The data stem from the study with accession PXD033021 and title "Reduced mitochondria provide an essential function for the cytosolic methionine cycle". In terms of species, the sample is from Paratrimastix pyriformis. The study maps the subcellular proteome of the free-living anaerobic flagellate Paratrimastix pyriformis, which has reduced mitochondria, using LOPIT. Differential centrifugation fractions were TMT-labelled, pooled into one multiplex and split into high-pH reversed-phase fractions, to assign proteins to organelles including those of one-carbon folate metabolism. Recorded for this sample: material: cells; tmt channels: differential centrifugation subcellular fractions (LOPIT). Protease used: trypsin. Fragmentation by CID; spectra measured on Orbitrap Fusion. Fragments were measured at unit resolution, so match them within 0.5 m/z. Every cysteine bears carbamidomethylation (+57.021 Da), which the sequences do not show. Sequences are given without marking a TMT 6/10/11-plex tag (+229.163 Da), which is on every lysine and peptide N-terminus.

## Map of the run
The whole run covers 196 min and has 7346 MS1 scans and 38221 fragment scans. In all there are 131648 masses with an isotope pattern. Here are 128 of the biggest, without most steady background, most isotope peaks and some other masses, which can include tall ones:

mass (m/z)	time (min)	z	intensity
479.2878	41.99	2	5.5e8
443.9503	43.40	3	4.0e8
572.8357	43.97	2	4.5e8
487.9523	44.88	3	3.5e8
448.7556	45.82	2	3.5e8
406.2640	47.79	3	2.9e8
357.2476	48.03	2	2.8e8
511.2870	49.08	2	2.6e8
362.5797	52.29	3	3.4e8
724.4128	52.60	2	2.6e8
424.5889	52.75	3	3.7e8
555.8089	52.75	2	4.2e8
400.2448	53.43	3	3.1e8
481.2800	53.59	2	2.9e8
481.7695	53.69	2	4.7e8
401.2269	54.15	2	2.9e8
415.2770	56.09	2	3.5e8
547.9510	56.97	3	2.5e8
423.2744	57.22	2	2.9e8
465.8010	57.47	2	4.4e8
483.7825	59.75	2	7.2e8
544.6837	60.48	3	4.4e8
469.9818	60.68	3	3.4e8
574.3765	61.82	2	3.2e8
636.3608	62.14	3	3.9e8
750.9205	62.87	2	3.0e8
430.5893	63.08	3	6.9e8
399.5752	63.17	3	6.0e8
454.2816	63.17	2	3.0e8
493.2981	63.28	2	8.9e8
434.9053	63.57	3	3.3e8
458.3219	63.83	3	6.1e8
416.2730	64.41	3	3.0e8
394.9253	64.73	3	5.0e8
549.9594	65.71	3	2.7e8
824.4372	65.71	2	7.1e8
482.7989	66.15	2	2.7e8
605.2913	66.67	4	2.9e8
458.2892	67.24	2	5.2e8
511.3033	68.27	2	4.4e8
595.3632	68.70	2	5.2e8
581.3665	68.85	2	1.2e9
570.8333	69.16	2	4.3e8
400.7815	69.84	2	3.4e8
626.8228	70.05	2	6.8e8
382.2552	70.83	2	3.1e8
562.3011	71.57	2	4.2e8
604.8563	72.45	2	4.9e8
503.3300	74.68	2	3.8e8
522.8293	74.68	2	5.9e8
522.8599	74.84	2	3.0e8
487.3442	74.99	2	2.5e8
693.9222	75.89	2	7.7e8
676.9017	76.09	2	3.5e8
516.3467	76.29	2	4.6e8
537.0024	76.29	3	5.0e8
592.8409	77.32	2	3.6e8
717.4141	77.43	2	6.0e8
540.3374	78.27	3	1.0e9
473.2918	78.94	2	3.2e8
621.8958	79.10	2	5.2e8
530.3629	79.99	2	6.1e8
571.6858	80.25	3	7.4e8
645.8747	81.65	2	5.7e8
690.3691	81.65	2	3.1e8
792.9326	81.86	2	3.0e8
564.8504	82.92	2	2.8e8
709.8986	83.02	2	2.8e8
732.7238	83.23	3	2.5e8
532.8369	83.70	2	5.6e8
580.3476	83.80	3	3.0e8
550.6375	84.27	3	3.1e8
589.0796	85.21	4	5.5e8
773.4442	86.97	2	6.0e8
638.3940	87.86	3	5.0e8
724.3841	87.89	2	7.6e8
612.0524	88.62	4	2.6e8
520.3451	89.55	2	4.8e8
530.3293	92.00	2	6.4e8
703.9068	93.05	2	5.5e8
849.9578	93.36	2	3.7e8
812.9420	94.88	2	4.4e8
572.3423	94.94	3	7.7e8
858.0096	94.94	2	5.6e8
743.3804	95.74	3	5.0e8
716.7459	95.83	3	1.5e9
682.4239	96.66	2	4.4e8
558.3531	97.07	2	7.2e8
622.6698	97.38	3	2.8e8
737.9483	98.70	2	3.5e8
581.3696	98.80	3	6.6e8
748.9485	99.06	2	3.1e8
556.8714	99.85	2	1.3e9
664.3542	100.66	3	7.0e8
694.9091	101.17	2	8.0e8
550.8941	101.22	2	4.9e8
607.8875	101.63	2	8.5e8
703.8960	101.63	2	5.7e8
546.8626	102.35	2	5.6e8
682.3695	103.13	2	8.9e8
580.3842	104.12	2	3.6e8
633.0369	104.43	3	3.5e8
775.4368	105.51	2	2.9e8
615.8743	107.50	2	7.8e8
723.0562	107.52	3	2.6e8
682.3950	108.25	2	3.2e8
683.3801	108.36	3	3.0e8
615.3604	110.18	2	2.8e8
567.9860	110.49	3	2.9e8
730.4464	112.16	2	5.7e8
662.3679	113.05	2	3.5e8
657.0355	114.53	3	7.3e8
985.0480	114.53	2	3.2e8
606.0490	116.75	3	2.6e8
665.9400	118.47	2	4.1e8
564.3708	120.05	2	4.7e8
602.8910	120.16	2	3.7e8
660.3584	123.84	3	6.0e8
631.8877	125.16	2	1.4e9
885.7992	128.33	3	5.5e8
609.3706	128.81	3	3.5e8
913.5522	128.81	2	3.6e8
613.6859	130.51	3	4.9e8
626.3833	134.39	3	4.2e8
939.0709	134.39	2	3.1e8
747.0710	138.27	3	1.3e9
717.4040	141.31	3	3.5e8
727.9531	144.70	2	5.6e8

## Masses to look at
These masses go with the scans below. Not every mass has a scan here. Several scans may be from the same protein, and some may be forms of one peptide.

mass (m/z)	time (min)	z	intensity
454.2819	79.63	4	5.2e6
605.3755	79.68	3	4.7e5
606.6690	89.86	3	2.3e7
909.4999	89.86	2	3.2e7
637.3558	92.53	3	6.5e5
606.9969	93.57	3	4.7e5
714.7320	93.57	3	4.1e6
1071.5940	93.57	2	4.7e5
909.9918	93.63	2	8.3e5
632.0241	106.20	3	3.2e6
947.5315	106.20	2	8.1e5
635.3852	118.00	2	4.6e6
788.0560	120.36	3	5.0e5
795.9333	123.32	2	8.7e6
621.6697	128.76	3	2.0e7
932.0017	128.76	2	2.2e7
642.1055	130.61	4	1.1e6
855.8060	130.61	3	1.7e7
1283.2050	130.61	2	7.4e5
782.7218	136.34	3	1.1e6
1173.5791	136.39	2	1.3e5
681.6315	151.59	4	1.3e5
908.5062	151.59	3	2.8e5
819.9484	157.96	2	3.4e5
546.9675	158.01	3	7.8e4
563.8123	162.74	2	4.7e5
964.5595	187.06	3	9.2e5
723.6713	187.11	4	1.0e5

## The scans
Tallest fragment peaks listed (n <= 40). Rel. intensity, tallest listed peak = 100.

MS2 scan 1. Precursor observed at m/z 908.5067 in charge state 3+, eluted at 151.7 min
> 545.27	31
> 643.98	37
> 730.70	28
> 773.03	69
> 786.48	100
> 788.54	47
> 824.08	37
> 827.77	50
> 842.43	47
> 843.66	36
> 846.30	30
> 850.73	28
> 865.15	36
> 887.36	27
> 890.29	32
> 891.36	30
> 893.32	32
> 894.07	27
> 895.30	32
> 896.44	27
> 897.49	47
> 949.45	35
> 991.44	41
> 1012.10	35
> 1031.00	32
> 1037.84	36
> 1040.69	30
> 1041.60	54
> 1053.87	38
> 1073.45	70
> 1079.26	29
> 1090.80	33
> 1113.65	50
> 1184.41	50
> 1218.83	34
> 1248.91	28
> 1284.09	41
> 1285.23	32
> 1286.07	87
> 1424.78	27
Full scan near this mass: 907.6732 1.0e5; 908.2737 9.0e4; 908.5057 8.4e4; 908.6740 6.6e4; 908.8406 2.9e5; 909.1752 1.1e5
First choice: GEEPANKEWALFLEAFGK (prob. 0.90)
Source protein: Narbonolide/10-deoxymethynolide synthase PikA1 (PAPYR_8948, A0ABQ8U9J5)
Fragment annotation:
b3 545.27
b11++ 842.43
y6 893.32
y12++ 949.45
y7 1040.69
y14++ 1041.60

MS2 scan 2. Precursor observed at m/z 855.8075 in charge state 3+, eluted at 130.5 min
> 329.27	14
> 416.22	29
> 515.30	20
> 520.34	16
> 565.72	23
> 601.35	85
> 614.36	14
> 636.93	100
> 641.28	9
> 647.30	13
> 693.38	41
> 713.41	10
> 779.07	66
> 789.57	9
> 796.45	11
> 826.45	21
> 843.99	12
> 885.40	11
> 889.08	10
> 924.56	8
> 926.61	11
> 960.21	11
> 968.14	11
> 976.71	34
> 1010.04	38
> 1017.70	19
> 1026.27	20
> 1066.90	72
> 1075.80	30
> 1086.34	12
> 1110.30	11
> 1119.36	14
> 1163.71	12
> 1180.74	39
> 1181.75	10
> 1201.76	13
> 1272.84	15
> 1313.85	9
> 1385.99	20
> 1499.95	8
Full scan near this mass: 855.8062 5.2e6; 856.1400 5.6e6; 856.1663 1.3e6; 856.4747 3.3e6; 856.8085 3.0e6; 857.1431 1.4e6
First choice: LVAGTDACLAAINGPAQVVVSGPR (prob. 0.90)
Source protein: Narbonolide/10-deoxymethynolide synthase PikA1 (PAPYR_8948, A0ABQ8U9J5)
Fragment annotation:
y3 329.27
y4 416.22
y5 515.30
b10++ 601.35
y6 614.36
b11++ 636.93
y13++ 647.30
b12++ 693.38
y7 713.41
b14++ 779.07
b18++ 976.71
b8 1017.70
b19++ 1026.27
y11 or b20-H2O++ 1066.90
b20++ 1075.80
b21-H2O++ 1110.30
b21++ 1119.36
y12-NH3 1163.71
y12 1180.74
y12 iso1 1181.75
b10 1201.76
b11 1272.84
b12 1385.99
b13 1499.95

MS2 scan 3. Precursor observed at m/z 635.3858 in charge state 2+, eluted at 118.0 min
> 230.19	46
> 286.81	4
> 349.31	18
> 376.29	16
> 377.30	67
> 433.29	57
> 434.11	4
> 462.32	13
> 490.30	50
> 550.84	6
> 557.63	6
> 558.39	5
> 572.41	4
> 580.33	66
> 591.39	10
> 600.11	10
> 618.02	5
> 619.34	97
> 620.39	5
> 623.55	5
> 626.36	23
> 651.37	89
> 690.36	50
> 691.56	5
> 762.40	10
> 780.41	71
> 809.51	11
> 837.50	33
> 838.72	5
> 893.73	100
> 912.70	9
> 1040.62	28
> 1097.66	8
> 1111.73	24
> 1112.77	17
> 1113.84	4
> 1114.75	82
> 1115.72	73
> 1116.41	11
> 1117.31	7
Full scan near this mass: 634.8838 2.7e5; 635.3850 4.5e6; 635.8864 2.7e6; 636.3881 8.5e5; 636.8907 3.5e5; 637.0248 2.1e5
First choice: FLEAFGK (prob. 0.99)
Source protein: Narbonolide/10-deoxymethynolide synthase PikA1 (PAPYR_8948, A0ABQ8U9J5)
Fragment annotation:
a1 349.31
y1 376.29
b1 377.30
y2 433.29
y2 iso1 434.11
a2 462.32
b2 490.30
y3 580.33
a3 591.39
b3 619.34
b3 iso1 620.39
parent-H2O++ 626.36
y4 651.37
b4 690.36
y5-H2O 762.40
y5 780.41
a5 809.51
b5 837.50

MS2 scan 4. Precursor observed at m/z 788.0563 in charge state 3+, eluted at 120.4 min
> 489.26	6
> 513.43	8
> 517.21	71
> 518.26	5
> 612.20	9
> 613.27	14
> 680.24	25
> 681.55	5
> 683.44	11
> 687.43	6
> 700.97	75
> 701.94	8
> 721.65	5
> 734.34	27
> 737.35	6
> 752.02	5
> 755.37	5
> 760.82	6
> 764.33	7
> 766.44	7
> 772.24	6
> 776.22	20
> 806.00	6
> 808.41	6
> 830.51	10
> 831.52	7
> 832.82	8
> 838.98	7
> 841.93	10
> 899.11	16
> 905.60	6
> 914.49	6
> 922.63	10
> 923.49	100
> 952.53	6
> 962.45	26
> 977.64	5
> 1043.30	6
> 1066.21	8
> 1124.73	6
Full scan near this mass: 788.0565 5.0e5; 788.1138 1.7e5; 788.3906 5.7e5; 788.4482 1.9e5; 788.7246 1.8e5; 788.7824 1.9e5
First choice: SPVVAFM[+15.9949]FTGQGSQYPGMGR (prob. 0.99)
Source protein: Narbonolide/10-deoxymethynolide synthase PikA1 (PAPYR_8948, A0ABQ8U9J5)
Fragment annotation:
b3 513.43
y5 517.21
y5 iso1 518.26
b4 612.20
y6 680.24
b5 683.44
b12++ 734.34
y7 808.41
b6 830.51
b14++ 841.93
b15-H2O++ 914.49
b15++ 923.49
y9 952.53
b7 977.64
b18++ 1066.21
b8 1124.73

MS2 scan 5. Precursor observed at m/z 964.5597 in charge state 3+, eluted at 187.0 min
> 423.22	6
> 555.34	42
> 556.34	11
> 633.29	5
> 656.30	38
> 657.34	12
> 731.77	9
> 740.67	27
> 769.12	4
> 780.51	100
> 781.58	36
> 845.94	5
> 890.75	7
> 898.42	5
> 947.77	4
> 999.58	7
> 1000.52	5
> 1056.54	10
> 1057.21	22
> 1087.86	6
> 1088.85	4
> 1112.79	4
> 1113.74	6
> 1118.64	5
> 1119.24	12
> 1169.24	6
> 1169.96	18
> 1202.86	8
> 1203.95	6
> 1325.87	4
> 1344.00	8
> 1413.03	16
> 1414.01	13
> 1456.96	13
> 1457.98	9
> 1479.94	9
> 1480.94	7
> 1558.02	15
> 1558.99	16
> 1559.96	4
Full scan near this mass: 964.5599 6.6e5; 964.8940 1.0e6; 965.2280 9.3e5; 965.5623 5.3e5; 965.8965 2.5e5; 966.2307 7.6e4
First choice: LNPLLPPLDPIPAQAITELTPWPR (prob. 0.90)
Source protein: Narbonolide/10-deoxymethynolide synthase PikA1 (PAPYR_8948, A0ABQ8U9J5)
Fragment annotation:
y4 555.34
y4 iso1 556.34
y5 656.30
y5 iso1 657.34
y13-H2O++ or y13-NH3++ 731.77
y13++ 740.67
b5 780.51
b5 iso1 781.58
b15++ 890.75
y7 898.42
y8 999.58
y8 iso1 1000.52
y19++ 1056.54
b8 1087.86
b8 iso1 1088.85
y9 1112.79
b19++ 1118.64
b20++ 1169.24
y21++ 1169.96
b9 1202.86
b9 iso1 1203.95
b11 1413.03
b11 iso1 1414.01
y13 1479.94
y13 iso1 1480.94

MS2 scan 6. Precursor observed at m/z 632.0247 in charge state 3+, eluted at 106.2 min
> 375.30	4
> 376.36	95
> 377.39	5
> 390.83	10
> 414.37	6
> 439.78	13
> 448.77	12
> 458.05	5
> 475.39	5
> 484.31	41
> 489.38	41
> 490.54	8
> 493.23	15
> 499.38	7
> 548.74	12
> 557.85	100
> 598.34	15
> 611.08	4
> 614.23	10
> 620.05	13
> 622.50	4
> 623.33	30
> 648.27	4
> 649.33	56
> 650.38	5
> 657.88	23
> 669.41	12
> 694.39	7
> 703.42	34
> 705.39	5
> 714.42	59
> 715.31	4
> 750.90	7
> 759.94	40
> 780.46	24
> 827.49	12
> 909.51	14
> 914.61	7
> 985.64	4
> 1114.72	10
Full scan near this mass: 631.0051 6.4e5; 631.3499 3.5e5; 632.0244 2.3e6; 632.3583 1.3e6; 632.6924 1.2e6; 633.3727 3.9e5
First choice: VAVVAGTSAEMCLK (prob. 0.99)
Source protein: Narbonolide/10-deoxymethynolide synthase PikA1 (PAPYR_8948, A0ABQ8U9J5)
Fragment annotation:
y1 376.36
y1 iso1 377.39
y4++ 390.83
b7++ 414.37
b8-H2O++ 448.77
b8++ 458.05
b9-H2O++ 484.31
y2 489.38
y2 iso1 490.54
b9++ 493.23
b3 499.38
b10-H2O++ 548.74
b10++ 557.85
b4 598.34
b11-H2O++ 614.23
b11++ 623.33
y3 649.33
y3 iso1 650.38
b5 669.41
b12-H2O++ 694.39
b12++ 703.42
b13-H2O++ 750.90
b13++ 759.94
y4 780.46
b7 827.49
y5 909.51
b8 914.61
b9 985.64
b10 1114.72

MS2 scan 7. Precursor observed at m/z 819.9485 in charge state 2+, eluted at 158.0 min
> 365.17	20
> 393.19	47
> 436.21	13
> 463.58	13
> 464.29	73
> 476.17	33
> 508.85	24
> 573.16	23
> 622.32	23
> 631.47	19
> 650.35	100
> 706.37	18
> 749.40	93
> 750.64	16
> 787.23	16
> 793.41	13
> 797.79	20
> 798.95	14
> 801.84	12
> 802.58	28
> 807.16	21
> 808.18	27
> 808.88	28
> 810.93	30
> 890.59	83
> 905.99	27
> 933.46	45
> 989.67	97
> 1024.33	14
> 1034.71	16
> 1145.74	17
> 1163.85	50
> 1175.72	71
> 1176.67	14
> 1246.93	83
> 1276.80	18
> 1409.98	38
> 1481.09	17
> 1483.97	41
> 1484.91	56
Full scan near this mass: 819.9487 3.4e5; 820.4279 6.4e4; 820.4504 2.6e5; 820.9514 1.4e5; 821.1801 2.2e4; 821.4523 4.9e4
First choice: YAWVALTELMGR (prob. 0.99)
Source protein: Narbonolide/10-deoxymethynolide synthase PikA1 (PAPYR_8948, A0ABQ8U9J5)
Fragment annotation:
a1 365.17
b1 393.19
a2 436.21
b2 464.29
y4 476.17
a3 622.32
b3 650.35
y6 706.37
b4 749.40
b5-H2O or y7-NH3 802.58
parent-H2O++ 810.93
y8 890.59
b6 933.46
y9 989.67
b7 1034.71
b8-H2O 1145.74
b8 1163.85
y10 1175.72
y10 iso1 1176.67
y11 1246.93
b9 1276.80

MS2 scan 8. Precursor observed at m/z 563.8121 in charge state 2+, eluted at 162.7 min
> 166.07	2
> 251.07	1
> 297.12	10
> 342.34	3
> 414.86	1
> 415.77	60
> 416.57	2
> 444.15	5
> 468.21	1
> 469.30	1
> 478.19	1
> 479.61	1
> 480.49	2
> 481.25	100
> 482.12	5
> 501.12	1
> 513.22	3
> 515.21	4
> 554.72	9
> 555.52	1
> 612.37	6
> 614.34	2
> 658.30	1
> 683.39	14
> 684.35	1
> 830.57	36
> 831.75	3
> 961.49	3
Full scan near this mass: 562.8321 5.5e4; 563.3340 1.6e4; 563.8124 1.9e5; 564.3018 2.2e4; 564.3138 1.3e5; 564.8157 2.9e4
Compared with scan 4, this peptide measures about 1235.54 Da lighter. The peaks in common include scan 4's b3, b4, b5 and b6.
First choice: SPVVAFMF (prob. 0.99)
Source protein: Narbonolide/10-deoxymethynolide synthase PikA1 (PAPYR_8948, A0ABQ8U9J5)
Fragment annotation:
y1 166.07
y2 297.12
y3 444.15
b3 513.22
y4 515.21
parent-H2O++ 554.72
b4 612.37
b5 683.39
b5 iso1 684.35
b6 830.57
b6 iso1 831.75
b7 961.49

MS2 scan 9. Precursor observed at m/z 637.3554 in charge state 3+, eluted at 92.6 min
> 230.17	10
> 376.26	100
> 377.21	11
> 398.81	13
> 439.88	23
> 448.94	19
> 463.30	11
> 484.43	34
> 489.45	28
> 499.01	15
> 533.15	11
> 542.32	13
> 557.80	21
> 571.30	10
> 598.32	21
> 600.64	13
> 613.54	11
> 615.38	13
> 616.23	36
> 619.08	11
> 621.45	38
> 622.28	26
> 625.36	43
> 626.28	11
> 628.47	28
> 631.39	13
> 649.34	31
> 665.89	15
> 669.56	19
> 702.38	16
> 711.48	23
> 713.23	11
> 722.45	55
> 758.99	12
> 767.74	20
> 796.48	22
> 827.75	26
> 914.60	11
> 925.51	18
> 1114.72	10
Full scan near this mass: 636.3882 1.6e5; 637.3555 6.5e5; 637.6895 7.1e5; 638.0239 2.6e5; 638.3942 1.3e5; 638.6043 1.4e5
Against scan 6, this peptide measures about 15.99 Da heavier. Shared peaks include that scan's b5, b7, b8, b10, b10++, y1, y2 and y3. Moved by the same mass, divided by the ion's charge: that scan's b12++ to 711.48, y4 to 796.48, y4++ to 398.81, y5 to 925.51.
First choice: VAVVAGTSAEM[+15.9949]CLK (prob. 0.99)
Source protein: Narbonolide/10-deoxymethynolide synthase PikA1 (PAPYR_8948, A0ABQ8U9J5)
Fragment annotation:
y1 376.26
y1 iso1 377.21
y4++ 398.81
b8-H2O++ 448.94
y5++ 463.30
b9-H2O++ 484.43
y2 489.45
y6++ 499.01
y7++ 542.32
b10++ 557.80
b4 598.32
y9++ 621.45
y3 649.34
b5 669.56
b12-H2O++ 702.38
b12++ 711.48
b13-H2O++ 758.99
y4 796.48
b7 827.75
b8 914.60
y5 925.51
b10 1114.72

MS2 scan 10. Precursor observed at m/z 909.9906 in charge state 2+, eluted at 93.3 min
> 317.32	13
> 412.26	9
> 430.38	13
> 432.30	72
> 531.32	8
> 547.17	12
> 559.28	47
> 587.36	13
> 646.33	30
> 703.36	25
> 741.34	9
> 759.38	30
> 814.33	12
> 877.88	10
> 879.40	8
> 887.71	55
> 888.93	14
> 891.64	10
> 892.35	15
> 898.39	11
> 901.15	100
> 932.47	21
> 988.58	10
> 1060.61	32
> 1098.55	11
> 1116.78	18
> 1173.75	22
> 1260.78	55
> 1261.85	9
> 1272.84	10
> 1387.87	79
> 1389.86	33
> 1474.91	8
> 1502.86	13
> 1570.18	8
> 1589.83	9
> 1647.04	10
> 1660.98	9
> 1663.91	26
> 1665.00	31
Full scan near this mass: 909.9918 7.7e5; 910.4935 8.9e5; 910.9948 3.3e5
First choice: SIQ[+0.9840]SLQTQGVDSIGR (prob. 0.99)
Source protein: Narbonolide/10-deoxymethynolide synthase PikA1 (PAPYR_8948, A0ABQ8U9J5)
Fragment annotation:
b1 317.32
b2-H2O 412.26
b2 430.38
y4 432.30
a3 531.32
y5 547.17
b3 559.28
y11++ 587.36
y6 or b4 646.33
y7 703.36
b5-H2O 741.34
b5 759.38
b6 887.71
parent-H2O++ 901.15
y9 932.47
b7 988.58
y10 1060.61
b8-H2O 1098.55
b8 1116.78
y11 or b9 1173.75
y12 1260.78
y12 iso1 1261.85
b10 1272.84
b11 1387.87
y13 1389.86
b12 1474.91
y14 1502.86

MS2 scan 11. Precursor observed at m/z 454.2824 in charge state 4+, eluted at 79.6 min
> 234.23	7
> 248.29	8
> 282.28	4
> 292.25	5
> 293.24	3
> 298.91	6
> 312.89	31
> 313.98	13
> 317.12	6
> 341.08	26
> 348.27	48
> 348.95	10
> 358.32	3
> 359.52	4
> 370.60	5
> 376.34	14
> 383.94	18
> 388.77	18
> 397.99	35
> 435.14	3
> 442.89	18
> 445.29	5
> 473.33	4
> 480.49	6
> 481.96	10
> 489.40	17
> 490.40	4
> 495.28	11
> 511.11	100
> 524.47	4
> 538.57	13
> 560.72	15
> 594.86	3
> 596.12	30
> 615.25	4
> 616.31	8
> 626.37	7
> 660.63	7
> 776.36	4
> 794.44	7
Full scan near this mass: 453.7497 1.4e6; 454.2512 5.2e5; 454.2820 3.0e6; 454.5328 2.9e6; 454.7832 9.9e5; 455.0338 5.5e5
First choice: QHEAVPAILHLK (prob. 0.99)
Source protein: Narbonolide/10-deoxymethynolide synthase PikA1 (PAPYR_8948, A0ABQ8U9J5)
Fragment annotation:
b2++ 248.29
b3++ 312.89
y7+++ 341.08
b4++ 348.27
y1 376.34
b5++ or y9+++ 397.99
b10+++ 442.89
b7++ 481.96
y2 489.40
y2 iso1 490.40
b2 495.28
y7++ 511.11
b8++ 538.57
y8++ 560.72
b9++ 594.86
y9++ 596.12
y3 626.37
y10++ 660.63
b5-H2O 776.36
b5 794.44

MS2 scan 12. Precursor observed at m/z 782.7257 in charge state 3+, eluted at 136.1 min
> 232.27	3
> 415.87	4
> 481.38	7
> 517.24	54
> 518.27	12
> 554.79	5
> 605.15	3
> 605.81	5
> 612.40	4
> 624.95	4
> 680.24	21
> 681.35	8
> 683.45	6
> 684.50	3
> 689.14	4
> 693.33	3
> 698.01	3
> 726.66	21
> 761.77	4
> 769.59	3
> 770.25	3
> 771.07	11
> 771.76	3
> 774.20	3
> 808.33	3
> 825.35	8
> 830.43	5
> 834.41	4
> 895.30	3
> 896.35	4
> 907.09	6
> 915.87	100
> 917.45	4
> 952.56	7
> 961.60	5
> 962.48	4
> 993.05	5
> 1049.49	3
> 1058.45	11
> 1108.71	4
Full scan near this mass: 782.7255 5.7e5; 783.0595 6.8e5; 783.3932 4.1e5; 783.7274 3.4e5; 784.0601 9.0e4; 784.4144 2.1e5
Compared with scan 4, the neutral mass is about 15.99 Da lighter. Recurring here: scan 4's b4, b5, b6, y5, y6, y7 and y9. Moved by the same mass, divided by the ion's charge: scan 4's b7 to 961.60, b8 to 1108.71, b12++ to 726.66, b15++ to 915.87, b18++ to 1058.45.
First choice: SPVVAFMFTGQGSQYPGMGR (prob. 0.99)
Source protein: Narbonolide/10-deoxymethynolide synthase PikA1 (PAPYR_8948, A0ABQ8U9J5)
Fragment annotation:
y2 232.27
y5 517.24
y5 iso1 518.27
b4 612.40
b10-H2O++ 624.95
y6 680.24
y6 iso1 681.35
b5 683.45
b5 iso1 684.50
y13++ 693.33
b11++ 698.01
b12++ 726.66
y7 808.33
b14-H2O++ or b14-NH3++ 825.35
b6 830.43
y8 895.30
b15++ 915.87
y17++ 917.45
y9 952.56
b7 961.60
b7 iso1 962.48
b18++ 1058.45
b8 1108.71

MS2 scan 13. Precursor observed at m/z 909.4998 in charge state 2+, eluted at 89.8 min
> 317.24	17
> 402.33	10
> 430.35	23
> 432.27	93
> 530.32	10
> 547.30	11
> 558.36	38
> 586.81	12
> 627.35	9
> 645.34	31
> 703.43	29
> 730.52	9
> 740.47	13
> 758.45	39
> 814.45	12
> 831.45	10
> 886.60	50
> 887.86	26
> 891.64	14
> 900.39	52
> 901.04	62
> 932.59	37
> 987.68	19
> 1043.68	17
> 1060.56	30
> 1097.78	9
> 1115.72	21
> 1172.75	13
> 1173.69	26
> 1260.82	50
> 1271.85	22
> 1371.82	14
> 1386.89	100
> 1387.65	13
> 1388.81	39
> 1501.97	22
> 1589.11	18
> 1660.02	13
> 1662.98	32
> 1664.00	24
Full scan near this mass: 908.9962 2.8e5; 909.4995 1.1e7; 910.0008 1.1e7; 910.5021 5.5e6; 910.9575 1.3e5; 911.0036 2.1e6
Against scan 10, this peptide measures about 0.98 Da lighter. Recurring here: scan 10's b1, b2, y4, y5, y7, y9, y10 and y12.
First choice: SIQSLQTQGVDSIGR (prob. 0.99)
Source protein: Narbonolide/10-deoxymethynolide synthase PikA1 (PAPYR_8948, A0ABQ8U9J5)
Fragment annotation:
b1 317.24
a2 402.33
b2 430.35
y4 432.27
a3 or y5-NH3 530.32
y5 547.30
b3 558.36
b4-H2O 627.35
b4 645.34
y7 703.43
a5 730.52
b5-H2O 740.47
b5 758.45
y8-NH3 814.45
y8 831.45
b6 886.60
parent-H2O++ 900.39
y9 932.59
b7 987.68
y10-NH3 1043.68
y10 1060.56
b8-H2O 1097.78
b8 1115.72
b9 1172.75
y11 1173.69
y12 1260.82
b10 1271.85
y13-NH3 1371.82
b11 1386.89
y13 1388.81
y14 1501.97

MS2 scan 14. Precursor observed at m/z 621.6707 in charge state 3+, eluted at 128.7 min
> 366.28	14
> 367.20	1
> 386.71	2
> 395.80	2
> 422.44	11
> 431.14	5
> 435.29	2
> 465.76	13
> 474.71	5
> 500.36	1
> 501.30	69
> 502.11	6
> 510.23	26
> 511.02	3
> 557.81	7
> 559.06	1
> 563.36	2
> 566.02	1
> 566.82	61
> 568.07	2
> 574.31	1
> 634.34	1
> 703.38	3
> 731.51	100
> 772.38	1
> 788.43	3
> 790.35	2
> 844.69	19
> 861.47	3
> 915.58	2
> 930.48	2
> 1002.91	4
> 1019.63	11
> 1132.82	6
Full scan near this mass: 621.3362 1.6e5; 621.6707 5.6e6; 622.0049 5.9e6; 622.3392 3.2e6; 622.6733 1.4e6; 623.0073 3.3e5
First choice: SAWESASALPAQFLR (prob. 0.99)
Source protein: Narbonolide/10-deoxymethynolide synthase PikA1 (PAPYR_8948, A0ABQ8U9J5)
Fragment annotation:
y6++ 366.28
b6-H2O++ or y7++ 422.44
y3 435.29
b7-H2O++ 465.76
b7++ 474.71
b8-H2O++ or y9++ 501.30
b8++ 510.23
b9-H2O++ 557.81
y4 563.36
b9++ 566.82
b4 703.38
y6 731.51
b13++ 788.43
y7 844.69
b6 861.47
y8 915.58
b7-H2O 930.48
b8 1019.63
b9 1132.82

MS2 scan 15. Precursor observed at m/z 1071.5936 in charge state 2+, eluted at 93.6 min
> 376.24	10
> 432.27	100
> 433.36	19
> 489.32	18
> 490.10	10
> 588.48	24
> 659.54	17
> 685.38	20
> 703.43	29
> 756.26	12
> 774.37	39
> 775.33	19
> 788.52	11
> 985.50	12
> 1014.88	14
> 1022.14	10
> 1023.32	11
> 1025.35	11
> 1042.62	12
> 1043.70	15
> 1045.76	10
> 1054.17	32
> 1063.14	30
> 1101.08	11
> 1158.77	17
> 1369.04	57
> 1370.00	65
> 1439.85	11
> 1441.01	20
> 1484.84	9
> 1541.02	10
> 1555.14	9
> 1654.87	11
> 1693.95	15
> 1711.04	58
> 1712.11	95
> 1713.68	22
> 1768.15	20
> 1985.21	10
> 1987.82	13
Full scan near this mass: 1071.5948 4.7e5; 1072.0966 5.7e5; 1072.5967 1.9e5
First choice: SN[+0.9840]GLTAPNGPSQEAVIK (prob. 0.95)
Source protein: Narbonolide/10-deoxymethynolide synthase PikA1 (PAPYR_8948, A0ABQ8U9J5)
Fragment annotation:
y1 376.24
b2 432.27
b2 iso1 433.36
b3 or y2 489.32
y3 588.48
y4 659.54
b5-H2O 685.38
b5 703.43
b6 774.37
b6 iso1 775.33
y5 788.52
b8 985.50
b9 1042.62
y11 1369.04
y12 1439.85
y13 1541.02
y15-NH3 1693.95
y15 1711.04

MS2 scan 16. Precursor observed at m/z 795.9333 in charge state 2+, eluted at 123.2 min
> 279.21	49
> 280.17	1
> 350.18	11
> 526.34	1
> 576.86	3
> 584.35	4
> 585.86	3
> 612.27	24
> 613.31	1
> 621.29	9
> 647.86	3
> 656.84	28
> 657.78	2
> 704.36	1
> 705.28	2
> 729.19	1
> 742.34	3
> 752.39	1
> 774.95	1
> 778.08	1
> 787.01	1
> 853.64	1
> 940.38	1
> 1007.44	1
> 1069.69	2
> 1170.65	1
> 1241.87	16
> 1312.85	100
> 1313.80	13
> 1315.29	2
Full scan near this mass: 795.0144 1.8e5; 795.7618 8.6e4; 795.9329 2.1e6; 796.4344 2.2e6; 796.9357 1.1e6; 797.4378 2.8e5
First choice: IQLPATSETAAPY (prob. 0.99)
Source protein: Narbonolide/10-deoxymethynolide synthase PikA1 (PAPYR_8948, A0ABQ8U9J5)
Fragment annotation:
y2 279.21
y3 350.18
b3 584.35
b6 853.64
b8 1069.69
b9 1170.65
b10 1241.87
b11 1312.85
b11 iso1 1313.80

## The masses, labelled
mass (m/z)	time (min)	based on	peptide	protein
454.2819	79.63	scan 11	QHEAVPAILHLK	Narbonolide/10-deoxymethynolide synthase PikA1 (A0ABQ8U9J5)
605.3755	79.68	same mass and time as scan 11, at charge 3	QHEAVPAILHLK	Narbonolide/10-deoxymethynolide synthase PikA1 (A0ABQ8U9J5)
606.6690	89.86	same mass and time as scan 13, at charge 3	SIQSLQTQGVDSIGR	Narbonolide/10-deoxymethynolide synthase PikA1 (A0ABQ8U9J5)
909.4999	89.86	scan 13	SIQSLQTQGVDSIGR	Narbonolide/10-deoxymethynolide synthase PikA1 (A0ABQ8U9J5)
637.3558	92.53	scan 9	VAVVAGTSAEM[+15.9949]CLK	Narbonolide/10-deoxymethynolide synthase PikA1 (A0ABQ8U9J5)
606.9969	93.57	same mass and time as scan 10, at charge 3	SIQ[+0.9840]SLQTQGVDSIGR	Narbonolide/10-deoxymethynolide synthase PikA1 (A0ABQ8U9J5)
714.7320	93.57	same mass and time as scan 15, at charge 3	SN[+0.9840]GLTAPNGPSQEAVIK	Narbonolide/10-deoxymethynolide synthase PikA1 (A0ABQ8U9J5)
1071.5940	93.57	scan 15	SN[+0.9840]GLTAPNGPSQEAVIK	Narbonolide/10-deoxymethynolide synthase PikA1 (A0ABQ8U9J5)
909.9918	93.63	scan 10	SIQ[+0.9840]SLQTQGVDSIGR	Narbonolide/10-deoxymethynolide synthase PikA1 (A0ABQ8U9J5)
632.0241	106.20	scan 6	VAVVAGTSAEMCLK	Narbonolide/10-deoxymethynolide synthase PikA1 (A0ABQ8U9J5)
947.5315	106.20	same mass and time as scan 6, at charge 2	VAVVAGTSAEMCLK	Narbonolide/10-deoxymethynolide synthase PikA1 (A0ABQ8U9J5)
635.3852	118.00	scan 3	FLEAFGK	Narbonolide/10-deoxymethynolide synthase PikA1 (A0ABQ8U9J5)
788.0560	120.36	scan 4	SPVVAFM[+15.9949]FTGQGSQYPGMGR	Narbonolide/10-deoxymethynolide synthase PikA1 (A0ABQ8U9J5)
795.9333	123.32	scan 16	IQLPATSETAAPY	Narbonolide/10-deoxymethynolide synthase PikA1 (A0ABQ8U9J5)
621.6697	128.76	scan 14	SAWESASALPAQFLR	Narbonolide/10-deoxymethynolide synthase PikA1 (A0ABQ8U9J5)
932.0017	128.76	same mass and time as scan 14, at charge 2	SAWESASALPAQFLR	Narbonolide/10-deoxymethynolide synthase PikA1 (A0ABQ8U9J5)
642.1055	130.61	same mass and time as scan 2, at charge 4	LVAGTDACLAAINGPAQVVVSGPR	Narbonolide/10-deoxymethynolide synthase PikA1 (A0ABQ8U9J5)
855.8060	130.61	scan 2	LVAGTDACLAAINGPAQVVVSGPR	Narbonolide/10-deoxymethynolide synthase PikA1 (A0ABQ8U9J5)
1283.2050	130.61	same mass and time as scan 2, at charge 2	LVAGTDACLAAINGPAQVVVSGPR	Narbonolide/10-deoxymethynolide synthase PikA1 (A0ABQ8U9J5)
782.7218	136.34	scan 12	SPVVAFMFTGQGSQYPGMGR	Narbonolide/10-deoxymethynolide synthase PikA1 (A0ABQ8U9J5)
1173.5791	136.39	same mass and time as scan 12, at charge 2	SPVVAFMFTGQGSQYPGMGR	Narbonolide/10-deoxymethynolide synthase PikA1 (A0ABQ8U9J5)
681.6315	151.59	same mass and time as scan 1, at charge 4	GEEPANKEWALFLEAFGK	Narbonolide/10-deoxymethynolide synthase PikA1 (A0ABQ8U9J5)
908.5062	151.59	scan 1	GEEPANKEWALFLEAFGK	Narbonolide/10-deoxymethynolide synthase PikA1 (A0ABQ8U9J5)
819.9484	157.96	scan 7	YAWVALTELMGR	Narbonolide/10-deoxymethynolide synthase PikA1 (A0ABQ8U9J5)
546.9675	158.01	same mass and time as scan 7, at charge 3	YAWVALTELMGR	Narbonolide/10-deoxymethynolide synthase PikA1 (A0ABQ8U9J5)
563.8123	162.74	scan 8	SPVVAFMF	Narbonolide/10-deoxymethynolide synthase PikA1 (A0ABQ8U9J5)
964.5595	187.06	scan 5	LNPLLPPLDPIPAQAITELTPWPR	Narbonolide/10-deoxymethynolide synthase PikA1 (A0ABQ8U9J5)
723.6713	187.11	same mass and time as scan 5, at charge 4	LNPLLPPLDPIPAQAITELTPWPR	Narbonolide/10-deoxymethynolide synthase PikA1 (A0ABQ8U9J5)

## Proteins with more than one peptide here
- Scans 1, 2, 3, 4, 5, 6, 7, 8, 9, 10, 11, 12, 13, 14, 15 and 16: 13 peptides of Narbonolide/10-deoxymethynolide synthase PikA1 (PAPYR_8948, A0ABQ8U9J5). These scans cover residues 3104-3120, 3196-3207, 3209-3232, 3327-3340, 3355-3374, 3511-3534, 3683-3700, 3931-3958, 4085-4099 and 4139-4150 of its 17079 residues.